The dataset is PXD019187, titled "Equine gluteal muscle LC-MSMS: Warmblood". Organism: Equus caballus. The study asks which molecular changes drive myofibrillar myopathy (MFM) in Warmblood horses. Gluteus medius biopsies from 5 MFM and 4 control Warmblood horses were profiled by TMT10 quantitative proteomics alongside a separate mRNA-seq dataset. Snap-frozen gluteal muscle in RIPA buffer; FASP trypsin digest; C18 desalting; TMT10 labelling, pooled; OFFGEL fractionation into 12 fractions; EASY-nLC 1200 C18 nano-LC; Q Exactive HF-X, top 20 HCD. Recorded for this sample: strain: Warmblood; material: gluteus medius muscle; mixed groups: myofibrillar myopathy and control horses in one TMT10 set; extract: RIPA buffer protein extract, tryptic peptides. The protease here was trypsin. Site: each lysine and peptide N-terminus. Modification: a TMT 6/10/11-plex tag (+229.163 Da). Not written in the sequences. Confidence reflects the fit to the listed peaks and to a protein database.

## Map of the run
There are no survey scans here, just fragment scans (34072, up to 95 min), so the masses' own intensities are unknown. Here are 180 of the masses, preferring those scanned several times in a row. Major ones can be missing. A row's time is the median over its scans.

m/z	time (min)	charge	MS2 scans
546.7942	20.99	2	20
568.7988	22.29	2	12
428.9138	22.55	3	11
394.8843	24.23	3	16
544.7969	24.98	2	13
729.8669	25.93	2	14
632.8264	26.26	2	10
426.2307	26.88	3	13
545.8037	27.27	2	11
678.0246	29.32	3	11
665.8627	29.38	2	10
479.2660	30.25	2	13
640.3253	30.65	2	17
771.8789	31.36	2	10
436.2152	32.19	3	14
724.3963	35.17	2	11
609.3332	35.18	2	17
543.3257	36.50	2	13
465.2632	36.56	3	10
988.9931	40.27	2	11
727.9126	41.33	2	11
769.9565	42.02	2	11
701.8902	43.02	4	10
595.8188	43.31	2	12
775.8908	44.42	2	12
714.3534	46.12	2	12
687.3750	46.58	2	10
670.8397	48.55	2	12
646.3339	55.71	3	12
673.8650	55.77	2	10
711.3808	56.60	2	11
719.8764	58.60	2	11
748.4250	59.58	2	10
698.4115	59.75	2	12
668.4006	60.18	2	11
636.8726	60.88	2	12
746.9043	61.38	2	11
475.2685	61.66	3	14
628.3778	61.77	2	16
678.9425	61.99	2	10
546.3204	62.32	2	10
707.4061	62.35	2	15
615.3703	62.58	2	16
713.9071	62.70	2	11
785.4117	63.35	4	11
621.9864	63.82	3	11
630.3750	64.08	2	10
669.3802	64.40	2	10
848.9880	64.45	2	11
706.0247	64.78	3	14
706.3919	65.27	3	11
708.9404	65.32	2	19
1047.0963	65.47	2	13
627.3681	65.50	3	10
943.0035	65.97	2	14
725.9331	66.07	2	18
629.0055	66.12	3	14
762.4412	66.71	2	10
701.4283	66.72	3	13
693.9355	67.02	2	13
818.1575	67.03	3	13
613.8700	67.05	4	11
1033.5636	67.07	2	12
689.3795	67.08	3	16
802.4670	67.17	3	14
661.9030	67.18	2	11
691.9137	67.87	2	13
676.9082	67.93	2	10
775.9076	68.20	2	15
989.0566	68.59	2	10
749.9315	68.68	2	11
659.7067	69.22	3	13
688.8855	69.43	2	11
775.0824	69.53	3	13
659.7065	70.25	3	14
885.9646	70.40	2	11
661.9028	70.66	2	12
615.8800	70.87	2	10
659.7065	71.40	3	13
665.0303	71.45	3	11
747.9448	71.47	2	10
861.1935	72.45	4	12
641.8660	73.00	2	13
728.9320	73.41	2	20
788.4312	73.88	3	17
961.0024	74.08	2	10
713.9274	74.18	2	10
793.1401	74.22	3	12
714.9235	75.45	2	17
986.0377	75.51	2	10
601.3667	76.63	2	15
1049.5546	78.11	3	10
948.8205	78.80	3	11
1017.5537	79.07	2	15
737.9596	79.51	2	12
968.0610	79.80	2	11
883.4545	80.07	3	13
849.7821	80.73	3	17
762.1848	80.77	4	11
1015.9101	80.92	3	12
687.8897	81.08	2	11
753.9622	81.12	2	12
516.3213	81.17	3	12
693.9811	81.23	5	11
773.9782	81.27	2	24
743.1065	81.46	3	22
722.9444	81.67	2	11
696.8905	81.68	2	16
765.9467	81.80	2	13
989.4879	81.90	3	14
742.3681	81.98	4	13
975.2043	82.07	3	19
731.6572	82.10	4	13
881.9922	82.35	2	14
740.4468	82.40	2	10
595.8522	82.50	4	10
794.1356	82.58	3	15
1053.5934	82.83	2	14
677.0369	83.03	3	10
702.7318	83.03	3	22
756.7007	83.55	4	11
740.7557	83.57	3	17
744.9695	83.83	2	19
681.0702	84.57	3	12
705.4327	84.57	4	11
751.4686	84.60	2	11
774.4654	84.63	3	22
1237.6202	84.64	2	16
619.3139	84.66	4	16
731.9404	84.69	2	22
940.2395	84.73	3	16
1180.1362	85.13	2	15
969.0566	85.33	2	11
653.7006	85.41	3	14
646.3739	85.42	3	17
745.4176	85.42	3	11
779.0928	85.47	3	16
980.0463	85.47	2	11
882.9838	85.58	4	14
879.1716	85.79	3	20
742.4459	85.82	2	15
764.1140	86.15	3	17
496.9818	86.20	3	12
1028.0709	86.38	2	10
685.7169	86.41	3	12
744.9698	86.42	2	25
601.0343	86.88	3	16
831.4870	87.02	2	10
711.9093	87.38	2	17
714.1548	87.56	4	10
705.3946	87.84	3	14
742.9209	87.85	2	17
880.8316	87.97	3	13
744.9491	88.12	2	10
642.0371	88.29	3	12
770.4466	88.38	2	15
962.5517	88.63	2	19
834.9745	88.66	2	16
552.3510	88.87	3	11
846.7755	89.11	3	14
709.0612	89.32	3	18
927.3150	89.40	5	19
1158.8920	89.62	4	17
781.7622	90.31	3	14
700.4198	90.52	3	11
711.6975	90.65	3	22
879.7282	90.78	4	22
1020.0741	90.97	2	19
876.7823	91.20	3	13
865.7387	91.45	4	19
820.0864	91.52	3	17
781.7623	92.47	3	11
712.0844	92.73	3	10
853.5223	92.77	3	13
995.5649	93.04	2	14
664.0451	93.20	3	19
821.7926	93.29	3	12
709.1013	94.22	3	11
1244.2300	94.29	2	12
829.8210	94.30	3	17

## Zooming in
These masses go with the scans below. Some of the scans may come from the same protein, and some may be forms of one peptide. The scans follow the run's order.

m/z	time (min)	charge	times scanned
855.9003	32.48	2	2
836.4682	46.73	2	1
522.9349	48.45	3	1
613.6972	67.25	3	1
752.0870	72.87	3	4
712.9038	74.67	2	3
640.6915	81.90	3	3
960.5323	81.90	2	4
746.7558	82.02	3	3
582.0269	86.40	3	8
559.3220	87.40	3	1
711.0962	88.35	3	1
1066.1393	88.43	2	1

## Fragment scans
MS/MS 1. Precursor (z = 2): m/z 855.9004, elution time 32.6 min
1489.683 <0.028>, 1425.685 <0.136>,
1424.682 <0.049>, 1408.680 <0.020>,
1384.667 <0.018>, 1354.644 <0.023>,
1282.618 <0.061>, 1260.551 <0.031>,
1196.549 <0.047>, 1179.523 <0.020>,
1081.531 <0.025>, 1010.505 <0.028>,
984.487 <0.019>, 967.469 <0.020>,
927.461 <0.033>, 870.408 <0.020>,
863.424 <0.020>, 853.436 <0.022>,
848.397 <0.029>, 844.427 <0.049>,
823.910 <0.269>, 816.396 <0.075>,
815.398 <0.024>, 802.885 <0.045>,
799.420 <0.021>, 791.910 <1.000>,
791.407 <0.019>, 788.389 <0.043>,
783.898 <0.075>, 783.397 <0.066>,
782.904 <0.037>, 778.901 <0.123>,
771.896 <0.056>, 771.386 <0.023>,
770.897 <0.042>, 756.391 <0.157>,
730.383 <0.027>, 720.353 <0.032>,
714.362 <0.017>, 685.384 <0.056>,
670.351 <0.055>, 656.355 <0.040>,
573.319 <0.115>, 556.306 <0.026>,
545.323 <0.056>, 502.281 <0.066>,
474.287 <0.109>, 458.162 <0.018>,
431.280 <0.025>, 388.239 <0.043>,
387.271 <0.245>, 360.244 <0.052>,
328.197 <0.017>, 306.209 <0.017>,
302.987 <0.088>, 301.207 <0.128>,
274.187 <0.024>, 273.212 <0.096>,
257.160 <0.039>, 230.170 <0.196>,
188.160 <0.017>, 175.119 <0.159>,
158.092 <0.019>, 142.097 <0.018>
Peak annotations: 175.119: y1, 274.187: y2, 387.271: y3, 730.383: y6, 844.427: y7, 301.207: b1, 388.239: b2, 502.281: b3, 573.319: b4, 720.353: b5, 158.092: y1-NH3, 257.160: y2-NH3, 927.461: y8-CH4SO, 656.355: b5-CH4SO, 1260.551: b10-CH4SO, 273.212: a1, 360.244: a2, 474.287: a3, 545.323: a4, 823.910: precursor-CH4SO²⁺, 458.162: internal NNND, 230.170: intact tag
Peptide call: ASNAM(ox)M(ox)NNNDLVR
Certainty: firm
From: Tropomodulin 1 (TMOD1, A0A9L0T5M2)

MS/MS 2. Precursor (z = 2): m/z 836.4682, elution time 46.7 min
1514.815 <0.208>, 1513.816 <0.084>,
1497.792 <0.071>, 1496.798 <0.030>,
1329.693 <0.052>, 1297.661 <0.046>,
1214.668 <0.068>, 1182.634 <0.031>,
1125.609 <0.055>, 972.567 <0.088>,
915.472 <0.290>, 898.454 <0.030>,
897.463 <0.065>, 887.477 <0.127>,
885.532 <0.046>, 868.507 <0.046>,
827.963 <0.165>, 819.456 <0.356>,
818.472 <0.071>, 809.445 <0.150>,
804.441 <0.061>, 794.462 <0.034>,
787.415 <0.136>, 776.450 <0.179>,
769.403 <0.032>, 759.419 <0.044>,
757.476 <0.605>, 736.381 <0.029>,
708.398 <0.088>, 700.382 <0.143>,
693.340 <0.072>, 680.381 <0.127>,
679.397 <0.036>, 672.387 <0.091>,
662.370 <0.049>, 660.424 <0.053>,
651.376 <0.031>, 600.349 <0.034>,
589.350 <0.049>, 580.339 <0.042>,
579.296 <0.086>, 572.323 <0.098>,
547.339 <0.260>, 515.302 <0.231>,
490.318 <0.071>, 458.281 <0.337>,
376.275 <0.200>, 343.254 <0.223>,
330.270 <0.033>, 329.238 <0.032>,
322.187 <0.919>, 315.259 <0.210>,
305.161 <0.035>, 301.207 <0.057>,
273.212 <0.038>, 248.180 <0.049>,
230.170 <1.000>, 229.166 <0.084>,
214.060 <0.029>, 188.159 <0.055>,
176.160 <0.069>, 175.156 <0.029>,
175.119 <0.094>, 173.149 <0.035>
Peak annotations: 376.275: y1, 490.318: y2, 547.339: y3, 660.424: y4, 757.476: y5, 885.532: y6, 972.567: y7, 1214.668: y9, 1329.693: y10, 343.254: b1, 458.281: b2, 572.323: b3, 700.382: b4, 787.415: b5, 915.472: b6, 1125.609: b8, 1182.634: b9, 868.507: y6-NH3, 769.403: b5-H2O, 897.463: b6-H2O, 898.454: b6-NH3, 315.259: a1, 672.387: a4, 759.419: a5, 887.477: a6, 827.963: precursor-NH3²⁺, 230.170: intact tag
Peptide call: IDNQSQPLGNK
Certainty: firm
From: Tropomodulin 1 (TMOD1, A0A9L0T5M2)

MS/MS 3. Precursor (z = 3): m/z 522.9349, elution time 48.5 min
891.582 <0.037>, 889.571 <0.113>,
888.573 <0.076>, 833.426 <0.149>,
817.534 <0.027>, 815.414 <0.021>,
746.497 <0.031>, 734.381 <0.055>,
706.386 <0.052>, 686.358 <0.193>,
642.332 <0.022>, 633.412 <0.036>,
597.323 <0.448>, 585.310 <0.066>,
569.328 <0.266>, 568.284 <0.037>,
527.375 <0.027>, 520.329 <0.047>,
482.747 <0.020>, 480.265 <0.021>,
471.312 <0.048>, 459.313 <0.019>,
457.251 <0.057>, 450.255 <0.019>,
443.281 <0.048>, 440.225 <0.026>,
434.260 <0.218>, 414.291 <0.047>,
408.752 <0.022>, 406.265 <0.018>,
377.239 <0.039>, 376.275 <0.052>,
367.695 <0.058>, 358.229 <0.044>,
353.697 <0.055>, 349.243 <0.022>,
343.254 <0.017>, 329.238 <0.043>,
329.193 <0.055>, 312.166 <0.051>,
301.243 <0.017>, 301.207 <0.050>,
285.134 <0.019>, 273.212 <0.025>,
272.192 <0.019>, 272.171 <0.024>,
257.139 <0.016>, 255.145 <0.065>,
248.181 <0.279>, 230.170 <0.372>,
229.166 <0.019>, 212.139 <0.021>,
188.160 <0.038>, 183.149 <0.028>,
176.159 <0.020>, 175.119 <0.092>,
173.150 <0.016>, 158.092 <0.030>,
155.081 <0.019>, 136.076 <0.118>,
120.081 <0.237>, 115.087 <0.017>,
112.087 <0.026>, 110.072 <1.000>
Peak annotations: 175.119: y1, 272.171: y2, 329.193: y3, 457.251: y4, 585.310: y5, 686.358: y6, 833.426: y7, 377.239: b1, 434.260: b2, 597.323: b3, 734.381: b4, 367.695: b4²⁺, 158.092: y1-NH3, 255.145: y2-NH3, 312.166: y3-NH3, 440.225: y4-NH3, 568.284: y5-NH3, 815.414: y7-H2O, 482.747: b6-H2O²⁺, 349.243: a1, 406.265: a2, 569.328: a3, 706.386: a4, 155.081: internal GP, 257.139: internal HF-CO, 285.134: internal HF, 110.072: immonium H, 112.087: immonium R-NH3, 120.081: immonium F, 136.076: immonium Y, 230.170: intact tag
Peptide call: FGYHFTQQGPR
Certainty: firm
From: Tropomodulin 1 (TMOD1, A0A9L0T5M2)

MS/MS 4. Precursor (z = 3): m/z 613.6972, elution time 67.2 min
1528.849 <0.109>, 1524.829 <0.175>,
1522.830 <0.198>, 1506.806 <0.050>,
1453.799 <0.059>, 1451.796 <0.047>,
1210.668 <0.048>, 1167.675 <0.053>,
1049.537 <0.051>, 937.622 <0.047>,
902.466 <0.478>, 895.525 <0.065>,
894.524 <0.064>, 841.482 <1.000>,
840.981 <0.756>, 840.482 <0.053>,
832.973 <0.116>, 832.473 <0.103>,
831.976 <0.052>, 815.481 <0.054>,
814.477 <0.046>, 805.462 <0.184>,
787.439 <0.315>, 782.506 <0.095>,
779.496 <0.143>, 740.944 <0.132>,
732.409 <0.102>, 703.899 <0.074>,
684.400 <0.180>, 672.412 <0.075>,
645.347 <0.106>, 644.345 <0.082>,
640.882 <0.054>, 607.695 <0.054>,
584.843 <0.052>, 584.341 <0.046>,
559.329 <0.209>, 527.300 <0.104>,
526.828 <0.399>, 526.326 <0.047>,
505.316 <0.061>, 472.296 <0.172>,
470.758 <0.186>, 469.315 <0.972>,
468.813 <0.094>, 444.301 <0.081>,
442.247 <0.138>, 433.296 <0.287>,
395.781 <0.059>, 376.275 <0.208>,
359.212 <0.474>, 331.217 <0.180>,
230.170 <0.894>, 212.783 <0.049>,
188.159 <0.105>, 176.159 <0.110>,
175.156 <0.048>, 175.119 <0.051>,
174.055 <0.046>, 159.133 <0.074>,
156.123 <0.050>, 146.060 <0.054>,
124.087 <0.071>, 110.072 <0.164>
Peak annotations: 376.275: y1, 433.296: y2, 395.781: y3²⁺, 937.622: y4, 469.315: y4²⁺, 526.828: y5²⁺, 1167.675: y6, 584.341: y6²⁺, 640.882: y7²⁺, 684.400: y8²⁺, 740.944: y9²⁺, 359.212: b1, 472.296: b2, 559.329: b3, 672.412: b4, 787.439: b5, 902.466: b6, 1049.537: b7, 703.899: b8²⁺, 732.409: b9²⁺, 331.217: a1, 444.301: a2, 607.695: precursor-H2O³⁺, 230.170: intact tag, 584.843: y6²⁺ 13C
Peptide call: ELSLDDFKGK
Certainty: firm
From: Thioredoxin-dependent peroxide reductase, mitochondrial (PRDX3, F6Z7J2)

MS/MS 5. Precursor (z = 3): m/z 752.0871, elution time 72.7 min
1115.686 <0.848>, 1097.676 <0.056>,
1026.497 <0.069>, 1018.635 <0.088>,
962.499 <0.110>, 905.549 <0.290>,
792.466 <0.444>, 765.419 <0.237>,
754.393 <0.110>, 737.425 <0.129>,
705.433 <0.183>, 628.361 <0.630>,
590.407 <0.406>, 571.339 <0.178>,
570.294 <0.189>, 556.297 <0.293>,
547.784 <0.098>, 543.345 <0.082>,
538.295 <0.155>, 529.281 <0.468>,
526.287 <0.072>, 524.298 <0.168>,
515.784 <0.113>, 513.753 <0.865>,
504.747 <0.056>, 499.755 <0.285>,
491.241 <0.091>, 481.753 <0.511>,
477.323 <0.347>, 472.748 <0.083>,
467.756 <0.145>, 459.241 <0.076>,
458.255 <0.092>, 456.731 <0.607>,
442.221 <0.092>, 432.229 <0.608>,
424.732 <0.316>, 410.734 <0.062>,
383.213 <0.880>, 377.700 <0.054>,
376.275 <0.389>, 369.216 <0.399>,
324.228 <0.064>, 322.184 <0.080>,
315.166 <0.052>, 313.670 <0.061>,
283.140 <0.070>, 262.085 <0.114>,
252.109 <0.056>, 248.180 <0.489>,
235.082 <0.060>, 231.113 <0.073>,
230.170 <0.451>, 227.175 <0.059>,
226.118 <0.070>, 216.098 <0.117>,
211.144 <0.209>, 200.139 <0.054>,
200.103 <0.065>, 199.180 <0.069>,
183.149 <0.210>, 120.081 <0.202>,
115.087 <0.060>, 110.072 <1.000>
Peak annotations: 376.275: y1, 477.323: y2, 590.407: y3, 705.433: y4, 792.466: y5, 905.549: y6, 1018.635: y7, 1115.686: y8, 458.255: b3, 571.339: b4, 628.361: b5, 765.419: b6, 383.213: b6²⁺, 456.731: b7²⁺, 1026.497: b8, 513.753: b8²⁺, 570.294: b9²⁺, 1097.676: y8-H2O, 962.499: b8-CH4SO, 504.747: b8-H2O²⁺, 543.345: a4, 737.425: a6, 183.149: internal IP-CO, 199.180: internal LL-CO, 211.144: internal IP, 227.175: internal LL, 262.085: internal M(ox)N, 324.228: internal IPL, 526.287: internal PLLSD, 110.072: immonium H, 230.170: intact tag
Peptide call: NGGLGHM(ox)NIPLLSDLTK
Certainty: firm
From: Thioredoxin-dependent peroxide reductase, mitochondrial (PRDX3, F6Z7J2)

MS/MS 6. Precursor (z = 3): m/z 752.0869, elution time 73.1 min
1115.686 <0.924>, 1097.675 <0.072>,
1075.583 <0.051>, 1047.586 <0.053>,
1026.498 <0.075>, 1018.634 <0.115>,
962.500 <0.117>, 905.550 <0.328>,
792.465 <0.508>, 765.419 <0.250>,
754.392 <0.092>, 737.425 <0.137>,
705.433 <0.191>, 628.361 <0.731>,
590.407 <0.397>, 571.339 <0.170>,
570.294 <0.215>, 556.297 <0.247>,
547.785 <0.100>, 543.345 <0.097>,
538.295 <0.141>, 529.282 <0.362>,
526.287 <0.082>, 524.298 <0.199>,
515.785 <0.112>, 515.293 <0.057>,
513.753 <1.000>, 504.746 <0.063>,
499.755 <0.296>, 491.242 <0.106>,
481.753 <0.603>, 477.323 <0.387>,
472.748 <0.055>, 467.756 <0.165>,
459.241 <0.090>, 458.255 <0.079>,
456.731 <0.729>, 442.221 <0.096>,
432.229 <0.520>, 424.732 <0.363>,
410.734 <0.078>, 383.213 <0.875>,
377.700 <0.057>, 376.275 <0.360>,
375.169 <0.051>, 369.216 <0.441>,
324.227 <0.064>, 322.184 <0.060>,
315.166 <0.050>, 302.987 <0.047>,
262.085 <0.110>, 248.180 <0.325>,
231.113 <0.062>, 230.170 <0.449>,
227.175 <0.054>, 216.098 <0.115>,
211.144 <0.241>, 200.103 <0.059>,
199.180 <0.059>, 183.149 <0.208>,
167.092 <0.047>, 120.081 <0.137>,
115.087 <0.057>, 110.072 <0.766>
The same precursor as scan 5 and at about the same time. Recurring here: scan 5's y1, y2, y3, y4, y5, y6, y7 and y8.
Peak annotations: 376.275: y1, 477.323: y2, 590.407: y3, 705.433: y4, 792.465: y5, 905.550: y6, 1018.634: y7, 1115.686: y8, 458.255: b3, 571.339: b4, 628.361: b5, 765.419: b6, 383.213: b6²⁺, 456.731: b7²⁺, 1026.498: b8, 513.753: b8²⁺, 570.294: b9²⁺, 1097.675: y8-H2O, 962.500: b8-CH4SO, 504.746: b8-H2O²⁺, 1075.583: b9-CH4SO, 543.345: a4, 737.425: a6, 183.149: internal IP-CO, 199.180: internal LL-CO, 211.144: internal IP, 227.175: internal LL, 262.085: internal M(ox)N, 324.227: internal IPL, 375.169: internal M(ox)NI, 526.287: internal PLLSD, 110.072: immonium H, 230.170: intact tag
Peptide call: NGGLGHM(ox)NIPLLSDLTK
Certainty: firm
From: Thioredoxin-dependent peroxide reductase, mitochondrial (PRDX3, F6Z7J2)

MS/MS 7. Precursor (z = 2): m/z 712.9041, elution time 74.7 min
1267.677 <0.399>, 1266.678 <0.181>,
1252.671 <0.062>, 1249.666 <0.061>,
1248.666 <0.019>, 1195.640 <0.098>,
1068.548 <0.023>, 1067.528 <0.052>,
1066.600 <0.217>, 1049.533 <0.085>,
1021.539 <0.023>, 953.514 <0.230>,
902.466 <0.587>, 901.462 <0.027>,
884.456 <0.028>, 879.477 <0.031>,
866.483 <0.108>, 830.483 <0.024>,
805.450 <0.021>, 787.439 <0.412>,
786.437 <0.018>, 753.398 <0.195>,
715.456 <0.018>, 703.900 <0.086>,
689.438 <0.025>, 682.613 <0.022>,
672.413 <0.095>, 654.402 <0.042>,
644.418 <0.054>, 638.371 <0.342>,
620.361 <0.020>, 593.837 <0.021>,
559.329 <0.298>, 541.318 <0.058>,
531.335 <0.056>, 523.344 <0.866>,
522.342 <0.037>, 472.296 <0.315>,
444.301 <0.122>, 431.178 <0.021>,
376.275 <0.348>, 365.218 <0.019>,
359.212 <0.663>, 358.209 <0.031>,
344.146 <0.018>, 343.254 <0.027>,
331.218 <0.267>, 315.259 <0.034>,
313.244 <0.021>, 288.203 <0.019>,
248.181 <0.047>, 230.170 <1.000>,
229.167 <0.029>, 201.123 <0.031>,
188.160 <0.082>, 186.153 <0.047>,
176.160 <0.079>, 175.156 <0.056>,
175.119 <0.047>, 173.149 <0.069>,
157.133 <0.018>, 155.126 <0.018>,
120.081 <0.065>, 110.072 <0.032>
Against scan 4, this peptide measures about 414.28 Da lighter. The peaks in common include that scan's b1, b2, b3, b4, b5, b6, b7 and y1. Shifted by that mass: that scan's y4 to 523.344 (y2 here), y6 to 753.398 (y4 here).
Peak annotations: 376.275: y1, 523.344: y2, 638.371: y3, 753.398: y4, 866.483: y5, 953.514: y6, 1066.600: y7, 359.212: b1, 472.296: b2, 559.329: b3, 672.413: b4, 787.439: b5, 902.466: b6, 1049.533: b7, 620.361: y3-H2O, 541.318: b3-H2O, 654.402: b4-H2O, 884.456: b6-H2O, 331.218: a1, 444.301: a2, 531.335: a3, 644.418: a4, 1021.539: a7, 703.900: precursor-H2O²⁺, 201.123: internal LS, 344.146: internal LDD, 431.178: internal SLDD, 120.081: immonium F, 230.170: intact tag
Peptide call: ELSLDDFK
Certainty: firm
From: Thioredoxin-dependent peroxide reductase, mitochondrial (PRDX3, F6Z7J2)

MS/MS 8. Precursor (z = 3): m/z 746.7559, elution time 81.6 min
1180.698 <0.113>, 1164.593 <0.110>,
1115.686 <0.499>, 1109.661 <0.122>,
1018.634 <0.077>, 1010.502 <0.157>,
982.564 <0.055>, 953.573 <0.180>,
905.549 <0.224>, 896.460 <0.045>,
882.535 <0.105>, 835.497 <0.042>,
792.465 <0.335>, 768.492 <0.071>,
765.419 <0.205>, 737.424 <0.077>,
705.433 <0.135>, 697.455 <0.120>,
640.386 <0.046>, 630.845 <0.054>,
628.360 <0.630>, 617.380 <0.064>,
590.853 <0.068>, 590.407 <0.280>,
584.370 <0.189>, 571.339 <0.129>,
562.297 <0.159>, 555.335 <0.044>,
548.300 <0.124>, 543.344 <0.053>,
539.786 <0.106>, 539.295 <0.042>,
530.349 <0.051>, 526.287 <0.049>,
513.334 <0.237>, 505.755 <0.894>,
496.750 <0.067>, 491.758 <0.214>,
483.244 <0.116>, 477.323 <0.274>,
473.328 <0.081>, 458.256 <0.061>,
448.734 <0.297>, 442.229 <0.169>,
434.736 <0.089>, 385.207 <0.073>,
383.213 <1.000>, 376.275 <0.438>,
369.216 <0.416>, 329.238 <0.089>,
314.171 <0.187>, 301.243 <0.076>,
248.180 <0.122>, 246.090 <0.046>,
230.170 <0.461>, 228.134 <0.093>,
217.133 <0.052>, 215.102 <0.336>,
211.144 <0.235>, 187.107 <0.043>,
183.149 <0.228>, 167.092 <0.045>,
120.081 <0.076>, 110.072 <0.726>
Relative to scan 6, this peptide measures about 15.99 Da lighter. Shared peaks include scan 6's y1, y2, y3, y4, y5, y6, y7 and y8. Shifted by that mass, divided by the ion's charge: that scan's b7²⁺ to 448.734, b8 to 1010.502, b8²⁺ to 505.755, b9²⁺ to 562.297.
Peak annotations: 376.275: y1, 477.323: y2, 590.407: y3, 705.433: y4, 792.465: y5, 905.549: y6, 1018.634: y7, 1115.686: y8, 737.424: y11²⁺, 458.256: b3, 571.339: b4, 628.360: b5, 765.419: b6, 383.213: b6²⁺, 896.460: b7, 448.734: b7²⁺, 1010.502: b8, 505.755: b8²⁺, 562.297: b9²⁺, 496.750: b8-H2O²⁺, 543.344: a4, 183.149: internal IP-CO, 211.144: internal IP, 228.134: internal NI, 246.090: internal MN, 526.287: internal PLLSD, 110.072: immonium H, 230.170: intact tag
Peptide call: NGGLGHMNIPLLSDLTK
Certainty: firm
From: Thioredoxin-dependent peroxide reductase, mitochondrial (PRDX3, F6Z7J2)

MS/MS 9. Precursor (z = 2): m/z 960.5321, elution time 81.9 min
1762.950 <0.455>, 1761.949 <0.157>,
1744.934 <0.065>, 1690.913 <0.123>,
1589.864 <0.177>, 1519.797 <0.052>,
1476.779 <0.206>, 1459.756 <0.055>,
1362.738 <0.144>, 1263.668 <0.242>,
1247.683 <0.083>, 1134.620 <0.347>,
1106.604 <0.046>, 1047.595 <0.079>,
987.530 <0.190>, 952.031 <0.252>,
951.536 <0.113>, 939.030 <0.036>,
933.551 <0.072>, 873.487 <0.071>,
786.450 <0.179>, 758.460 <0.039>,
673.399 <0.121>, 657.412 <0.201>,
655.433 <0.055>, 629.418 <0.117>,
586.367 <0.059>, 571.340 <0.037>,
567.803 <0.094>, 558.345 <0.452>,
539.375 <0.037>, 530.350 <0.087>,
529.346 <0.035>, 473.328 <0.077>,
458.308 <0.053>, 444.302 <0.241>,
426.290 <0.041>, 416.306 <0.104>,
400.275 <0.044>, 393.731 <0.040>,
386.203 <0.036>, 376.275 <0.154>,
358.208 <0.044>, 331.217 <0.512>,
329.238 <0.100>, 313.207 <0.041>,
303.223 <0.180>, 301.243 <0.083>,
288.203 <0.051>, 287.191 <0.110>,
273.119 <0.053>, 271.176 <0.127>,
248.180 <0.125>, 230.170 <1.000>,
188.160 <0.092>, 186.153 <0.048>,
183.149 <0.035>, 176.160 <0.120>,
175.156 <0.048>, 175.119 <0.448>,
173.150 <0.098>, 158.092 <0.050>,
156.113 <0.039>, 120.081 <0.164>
Peak annotations: 175.119: y1, 288.203: y2, 458.308: y4, 529.346: y5, 586.367: y6, 673.399: y7, 933.551: y9, 1047.595: y10, 1263.668: y12, 1362.738: y13, 1476.779: y14, 1589.864: y15, 331.217: b1, 444.302: b2, 558.345: b3, 657.412: b4, 786.450: b5, 873.487: b6, 987.530: b7, 1247.683: b9, 1519.797: b13, 158.092: y1-NH3, 271.176: y2-NH3, 1459.756: y14-NH3, 426.290: b2-H2O, 303.223: a1, 416.306: a2, 530.350: a3, 629.418: a4, 758.460: a5, 951.536: precursor-H2O²⁺, 952.031: precursor-NH3²⁺, 273.119: internal SGAG, 120.081: immonium F, 230.170: intact tag
Peptide call: TLNVESNFISGAGILR
Certainty: firm
From: Tropomodulin 1 (TMOD1, A0A9L0T5M2)

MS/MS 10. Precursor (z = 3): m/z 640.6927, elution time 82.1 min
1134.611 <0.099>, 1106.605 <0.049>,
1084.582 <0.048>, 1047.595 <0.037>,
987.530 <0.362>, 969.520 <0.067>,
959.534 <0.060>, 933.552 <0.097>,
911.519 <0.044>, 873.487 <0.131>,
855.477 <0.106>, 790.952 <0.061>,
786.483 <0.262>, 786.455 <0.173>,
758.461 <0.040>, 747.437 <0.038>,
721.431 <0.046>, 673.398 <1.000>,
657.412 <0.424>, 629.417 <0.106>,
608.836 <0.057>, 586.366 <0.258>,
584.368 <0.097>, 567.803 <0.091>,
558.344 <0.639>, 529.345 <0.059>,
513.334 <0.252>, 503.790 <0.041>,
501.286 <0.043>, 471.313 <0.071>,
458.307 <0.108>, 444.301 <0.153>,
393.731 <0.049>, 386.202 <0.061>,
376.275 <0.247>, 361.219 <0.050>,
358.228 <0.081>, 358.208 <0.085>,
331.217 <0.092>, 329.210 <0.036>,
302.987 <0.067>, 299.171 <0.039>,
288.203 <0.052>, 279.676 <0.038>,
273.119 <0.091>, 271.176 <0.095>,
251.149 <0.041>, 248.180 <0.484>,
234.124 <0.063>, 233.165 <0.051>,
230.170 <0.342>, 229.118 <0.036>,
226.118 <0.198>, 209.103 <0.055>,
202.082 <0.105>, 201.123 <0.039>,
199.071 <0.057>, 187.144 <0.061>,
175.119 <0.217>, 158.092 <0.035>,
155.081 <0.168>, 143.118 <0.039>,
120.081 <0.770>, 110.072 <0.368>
Same neutral mass as scan 9, at another charge and at about the same time. Shared peaks include scan 9's y1, y2, y4, y5, y6, y7, y9 and y10.
Peak annotations: 175.119: y1, 288.203: y2, 458.307: y4, 529.345: y5, 586.366: y6, 673.398: y7, 786.483: y8, 933.552: y9, 1047.595: y10, 331.217: b1, 444.301: b2, 558.344: b3, 657.412: b4, 786.455: b5, 873.487: b6, 987.530: b7, 158.092: y1-NH3, 271.176: y2-NH3, 855.477: b6-H2O, 969.520: b7-H2O, 629.417: a4, 758.461: a5, 959.534: a7, 201.123: internal IS, 202.082: internal SN, 229.118: internal VE, 273.119: internal SGAG, 299.171: internal GAGI, 120.081: immonium F, 230.170: intact tag
Peptide call: TLNVESNFISGAGILR
Certainty: firm
From: Tropomodulin 1 (TMOD1, A0A9L0T5M2)

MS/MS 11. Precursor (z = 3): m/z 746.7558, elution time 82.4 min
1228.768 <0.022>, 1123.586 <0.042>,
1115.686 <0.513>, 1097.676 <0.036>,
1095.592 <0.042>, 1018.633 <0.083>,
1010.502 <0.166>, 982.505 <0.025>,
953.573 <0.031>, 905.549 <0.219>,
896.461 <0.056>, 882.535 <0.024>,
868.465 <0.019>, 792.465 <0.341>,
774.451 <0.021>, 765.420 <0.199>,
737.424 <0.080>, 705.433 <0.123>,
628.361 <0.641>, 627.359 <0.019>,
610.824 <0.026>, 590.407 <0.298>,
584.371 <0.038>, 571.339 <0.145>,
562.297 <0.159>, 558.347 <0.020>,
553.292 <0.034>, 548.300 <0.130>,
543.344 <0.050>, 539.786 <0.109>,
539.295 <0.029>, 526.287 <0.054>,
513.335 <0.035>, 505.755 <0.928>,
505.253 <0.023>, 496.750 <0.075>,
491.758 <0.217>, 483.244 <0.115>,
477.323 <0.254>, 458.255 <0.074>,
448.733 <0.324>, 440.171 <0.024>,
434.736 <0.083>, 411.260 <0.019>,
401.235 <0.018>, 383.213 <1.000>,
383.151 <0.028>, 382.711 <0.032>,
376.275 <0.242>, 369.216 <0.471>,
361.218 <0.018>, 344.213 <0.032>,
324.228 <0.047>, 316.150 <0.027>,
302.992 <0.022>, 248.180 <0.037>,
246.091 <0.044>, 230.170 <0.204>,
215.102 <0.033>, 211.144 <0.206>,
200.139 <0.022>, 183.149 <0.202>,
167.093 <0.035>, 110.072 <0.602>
The same precursor as scan 8. Shared peaks include that scan's y2, y3, y4, y5, y6, y7, y8 and y11²⁺.
Peak annotations: 376.275: y1, 477.323: y2, 590.407: y3, 705.433: y4, 792.465: y5, 905.549: y6, 1018.633: y7, 1115.686: y8, 558.347: y8²⁺, 1228.768: y9, 737.424: y11²⁺, 344.213: b1, 401.235: b2, 458.255: b3, 571.339: b4, 628.361: b5, 765.420: b6, 383.213: b6²⁺, 896.461: b7, 448.733: b7²⁺, 1010.502: b8, 505.755: b8²⁺, 1123.586: b9, 562.297: b9²⁺, 610.824: b10²⁺, 774.451: y5-H2O, 1097.676: y8-H2O, 496.750: b8-H2O²⁺, 553.292: b9-H2O²⁺, 543.344: a4, 868.465: a7, 982.505: a8, 1095.592: a9, 183.149: internal IP-CO, 211.144: internal IP, 246.091: internal MN, 316.150: internal LSD, 324.228: internal IPL, 383.151: internal HMN, 411.260: internal PLLS, 440.171: internal GHMN, 526.287: internal PLLSD, 110.072: immonium H, 230.170: intact tag
Peptide call: NGGLGHMNIPLLSDLTK
Certainty: firm
From: Thioredoxin-dependent peroxide reductase, mitochondrial (PRDX3, F6Z7J2)

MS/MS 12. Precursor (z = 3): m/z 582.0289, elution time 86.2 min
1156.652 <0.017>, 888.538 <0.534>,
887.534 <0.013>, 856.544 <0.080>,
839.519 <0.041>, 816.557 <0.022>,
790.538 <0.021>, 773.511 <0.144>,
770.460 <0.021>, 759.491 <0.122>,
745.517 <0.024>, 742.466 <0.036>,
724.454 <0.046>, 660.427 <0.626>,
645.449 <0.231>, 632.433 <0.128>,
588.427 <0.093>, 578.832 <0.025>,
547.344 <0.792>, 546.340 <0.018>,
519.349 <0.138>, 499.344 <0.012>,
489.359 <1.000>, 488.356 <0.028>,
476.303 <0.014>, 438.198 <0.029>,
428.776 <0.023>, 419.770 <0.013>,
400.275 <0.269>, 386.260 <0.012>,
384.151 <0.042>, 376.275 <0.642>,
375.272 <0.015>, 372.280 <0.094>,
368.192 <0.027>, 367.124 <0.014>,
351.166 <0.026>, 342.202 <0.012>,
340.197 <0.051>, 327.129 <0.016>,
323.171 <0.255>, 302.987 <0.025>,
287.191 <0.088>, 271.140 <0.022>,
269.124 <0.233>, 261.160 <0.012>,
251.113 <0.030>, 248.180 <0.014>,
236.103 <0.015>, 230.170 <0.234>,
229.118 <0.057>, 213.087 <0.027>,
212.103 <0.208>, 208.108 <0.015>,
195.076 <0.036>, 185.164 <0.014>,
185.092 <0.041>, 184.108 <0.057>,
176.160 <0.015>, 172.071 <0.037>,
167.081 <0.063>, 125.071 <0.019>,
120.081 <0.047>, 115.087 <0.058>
Peak annotations: 376.275: y1, 489.359: y2, 588.427: y3, 645.449: y4, 759.491: y5, 856.544: y6, 428.776: y6²⁺, 287.191: b1, 400.275: b2, 547.344: b3, 660.427: b4, 773.511: b5, 888.538: b6, 1156.652: b9, 742.466: y5-NH3, 839.519: y6-NH3, 372.280: a2, 519.349: a3, 632.433: a4, 745.517: a5, 172.071: internal NG, 184.108: internal PN-CO, 185.092: internal DP-CO, 212.103: internal PN, 213.087: internal DP, 229.118: internal ID, 261.160: internal LF, 269.124: internal PNG, 271.140: internal NGV, 327.129: internal DPN, 342.202: internal IID, 368.192: internal PNGV, 384.151: internal DPNG, 120.081: immonium F, 230.170: intact tag
Peptide call: GLFIIDPNGVIK
Certainty: firm
From: Thioredoxin-dependent peroxide reductase, mitochondrial (PRDX3, F6Z7J2)

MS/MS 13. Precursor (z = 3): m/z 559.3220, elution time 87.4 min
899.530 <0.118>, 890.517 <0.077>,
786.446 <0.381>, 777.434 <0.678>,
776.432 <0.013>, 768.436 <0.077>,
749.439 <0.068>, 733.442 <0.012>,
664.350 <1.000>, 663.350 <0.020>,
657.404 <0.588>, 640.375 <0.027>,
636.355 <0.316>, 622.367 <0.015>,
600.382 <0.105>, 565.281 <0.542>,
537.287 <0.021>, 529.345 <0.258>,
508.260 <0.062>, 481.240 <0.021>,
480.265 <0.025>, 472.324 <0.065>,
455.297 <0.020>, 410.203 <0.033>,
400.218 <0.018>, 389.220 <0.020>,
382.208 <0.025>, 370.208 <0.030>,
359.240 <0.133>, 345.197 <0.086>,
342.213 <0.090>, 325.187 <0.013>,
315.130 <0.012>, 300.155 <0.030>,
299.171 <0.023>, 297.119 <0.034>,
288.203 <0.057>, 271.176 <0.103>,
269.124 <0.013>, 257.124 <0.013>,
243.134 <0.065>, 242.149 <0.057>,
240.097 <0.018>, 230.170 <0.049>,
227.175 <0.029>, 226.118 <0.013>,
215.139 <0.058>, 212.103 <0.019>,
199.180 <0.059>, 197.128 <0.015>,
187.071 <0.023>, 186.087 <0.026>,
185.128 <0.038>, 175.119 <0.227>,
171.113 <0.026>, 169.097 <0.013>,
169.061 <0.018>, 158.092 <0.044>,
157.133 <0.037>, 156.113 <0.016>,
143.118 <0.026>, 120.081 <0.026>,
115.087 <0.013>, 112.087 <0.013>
Peak annotations: 175.119: y1, 288.203: y2, 359.240: y3, 472.324: y4, 529.345: y5, 600.382: y6, 657.404: y7, 786.446: y8, 899.530: y9, 345.197: b1, 508.260: b2, 565.281: b3, 664.350: b4, 777.434: b5, 890.517: b6, 158.092: y1-NH3, 271.176: y2-NH3, 342.213: y3-NH3, 455.297: y4-NH3, 640.375: y7-NH3, 768.436: y8-H2O, 480.265: a2, 537.287: a3, 636.355: a4, 749.439: a5, 143.118: internal GL-CO, 157.133: internal LA-CO, 169.061: internal EG-H2O, 171.113: internal GL, 185.128: internal LA, 186.087: internal GAG, 187.071: internal EG, 199.180: internal LL-CO, 215.139: internal LE-CO, 227.175: internal LL, 242.149: internal AGL, 243.134: internal LE, 299.171: internal GAGL, 300.155: internal LEG, 315.130: internal EGAG, 112.087: immonium R-NH3, 230.170: intact tag
Peptide call: DYGVLLEGAGLALR
Certainty: firm
From: Thioredoxin-dependent peroxide reductase, mitochondrial (PRDX3, F6Z7J2)

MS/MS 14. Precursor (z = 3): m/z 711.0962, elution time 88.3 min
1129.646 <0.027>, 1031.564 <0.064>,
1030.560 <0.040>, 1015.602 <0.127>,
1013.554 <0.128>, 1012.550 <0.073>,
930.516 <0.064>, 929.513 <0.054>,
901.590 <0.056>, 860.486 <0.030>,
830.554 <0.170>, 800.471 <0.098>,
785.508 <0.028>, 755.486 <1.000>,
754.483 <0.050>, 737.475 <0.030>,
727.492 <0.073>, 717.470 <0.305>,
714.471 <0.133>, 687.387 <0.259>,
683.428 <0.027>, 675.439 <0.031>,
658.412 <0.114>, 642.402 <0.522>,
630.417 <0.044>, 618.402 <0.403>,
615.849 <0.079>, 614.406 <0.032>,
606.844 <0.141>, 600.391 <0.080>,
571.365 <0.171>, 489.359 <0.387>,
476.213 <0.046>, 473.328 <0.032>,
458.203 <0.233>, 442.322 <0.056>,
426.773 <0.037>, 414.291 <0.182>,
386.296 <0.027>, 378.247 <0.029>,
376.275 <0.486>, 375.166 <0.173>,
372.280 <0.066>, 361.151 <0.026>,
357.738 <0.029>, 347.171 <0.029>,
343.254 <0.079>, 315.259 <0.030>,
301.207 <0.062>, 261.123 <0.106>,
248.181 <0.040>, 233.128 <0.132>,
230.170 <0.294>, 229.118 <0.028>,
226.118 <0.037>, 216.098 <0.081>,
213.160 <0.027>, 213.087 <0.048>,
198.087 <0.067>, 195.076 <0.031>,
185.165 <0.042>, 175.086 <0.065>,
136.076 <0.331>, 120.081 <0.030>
Peak annotations: 376.275: y1, 489.359: y2, 618.402: y3, 717.470: y4, 830.554: y5, 901.590: y6, 343.254: b1, 442.322: b2, 571.365: b3, 642.402: b4, 755.486: b5, 1015.602: b7, 1129.646: b8, 600.391: y3-H2O, 737.475: b5-H2O, 315.259: a1, 614.406: a4, 727.492: a5, 185.165: internal LV-CO, 198.087: internal NT-H2O, 213.160: internal LV, 216.098: internal NT, 229.118: internal VE, 233.128: internal PY-CO, 261.123: internal PY, 375.166: internal PYN, 476.213: internal PYNT, 136.076: immonium Y, 230.170: intact tag
Peptide call: LVEALPYNTALVELK
Certainty: firm
From: Tropomodulin 1 (TMOD1, A0A9L0T5M2)

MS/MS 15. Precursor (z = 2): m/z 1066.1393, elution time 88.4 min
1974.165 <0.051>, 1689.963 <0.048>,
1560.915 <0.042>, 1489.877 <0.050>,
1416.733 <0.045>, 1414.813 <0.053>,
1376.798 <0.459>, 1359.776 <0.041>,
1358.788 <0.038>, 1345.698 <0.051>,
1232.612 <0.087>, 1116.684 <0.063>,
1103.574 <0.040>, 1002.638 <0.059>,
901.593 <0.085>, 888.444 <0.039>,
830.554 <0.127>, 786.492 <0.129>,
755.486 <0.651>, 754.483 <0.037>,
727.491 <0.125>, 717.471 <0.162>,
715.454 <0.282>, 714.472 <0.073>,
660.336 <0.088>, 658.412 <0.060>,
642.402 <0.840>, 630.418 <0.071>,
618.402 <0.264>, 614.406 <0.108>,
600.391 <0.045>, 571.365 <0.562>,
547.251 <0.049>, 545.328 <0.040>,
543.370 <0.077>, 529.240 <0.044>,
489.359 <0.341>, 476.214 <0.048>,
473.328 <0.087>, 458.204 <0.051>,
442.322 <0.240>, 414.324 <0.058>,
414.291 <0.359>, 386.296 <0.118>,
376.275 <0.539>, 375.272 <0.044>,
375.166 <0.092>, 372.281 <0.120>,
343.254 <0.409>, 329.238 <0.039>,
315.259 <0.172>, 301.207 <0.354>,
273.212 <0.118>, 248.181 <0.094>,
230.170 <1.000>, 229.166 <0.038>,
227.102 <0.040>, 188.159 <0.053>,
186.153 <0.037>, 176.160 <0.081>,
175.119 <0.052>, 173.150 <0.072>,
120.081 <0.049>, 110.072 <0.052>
The same neutral mass as scan 14, at another charge and at about the same time. Shared peaks include that scan's b4, b5, y1, y2, y3, y4, y5 and y6.
Peak annotations: 376.275: y1, 489.359: y2, 618.402: y3, 717.471: y4, 830.554: y5, 901.593: y6, 1002.638: y7, 1116.684: y8, 1376.798: y10, 1489.877: y11, 1560.915: y12, 1689.963: y13, 343.254: b1, 442.322: b2, 571.365: b3, 642.402: b4, 755.486: b5, 1414.813: b11, 600.391: y3-H2O, 1358.788: y10-H2O, 1359.776: y10-NH3, 315.259: a1, 414.324: a2, 543.370: a3, 614.406: a4, 727.491: a5, 375.166: internal PYN, 476.214: internal PYNT, 547.251: internal PYNTA, 660.336: internal PYNTAL, 230.170: intact tag
Peptide call: LVEALPYNTALVELK
Certainty: firm
From: Tropomodulin 1 (TMOD1, A0A9L0T5M2)

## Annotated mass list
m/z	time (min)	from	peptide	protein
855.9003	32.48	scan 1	ASNAM(ox)M(ox)NNNDLVR	TMOD1
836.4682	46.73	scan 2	IDNQSQPLGNK	TMOD1
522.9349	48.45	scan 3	FGYHFTQQGPR	TMOD1
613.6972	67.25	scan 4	ELSLDDFKGK	PRDX3
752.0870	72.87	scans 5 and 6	NGGLGHM(ox)NIPLLSDLTK	PRDX3
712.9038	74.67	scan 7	ELSLDDFK	PRDX3
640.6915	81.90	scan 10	TLNVESNFISGAGILR	TMOD1
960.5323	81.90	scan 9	TLNVESNFISGAGILR	TMOD1
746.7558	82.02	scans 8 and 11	NGGLGHMNIPLLSDLTK	PRDX3
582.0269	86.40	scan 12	GLFIIDPNGVIK	PRDX3
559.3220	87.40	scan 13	DYGVLLEGAGLALR	PRDX3
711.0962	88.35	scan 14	LVEALPYNTALVELK	TMOD1
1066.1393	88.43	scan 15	LVEALPYNTALVELK	TMOD1

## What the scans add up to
- Scans 1, 2, 3, 9, 10, 14 and 15: 5 peptides of Tropomodulin 1 (TMOD1, A0A9L0T5M2). These scans cover residues 274-315, 333-343 and 346-358 of its 377 residues.
- Scans 4, 5, 6, 7, 8, 11, 12 and 13: 5 peptides of Thioredoxin-dependent peroxide reductase, mitochondrial (PRDX3, F6Z7J2). These scans cover residues 180-189, 246-262 and 267-292 of its 351 residues.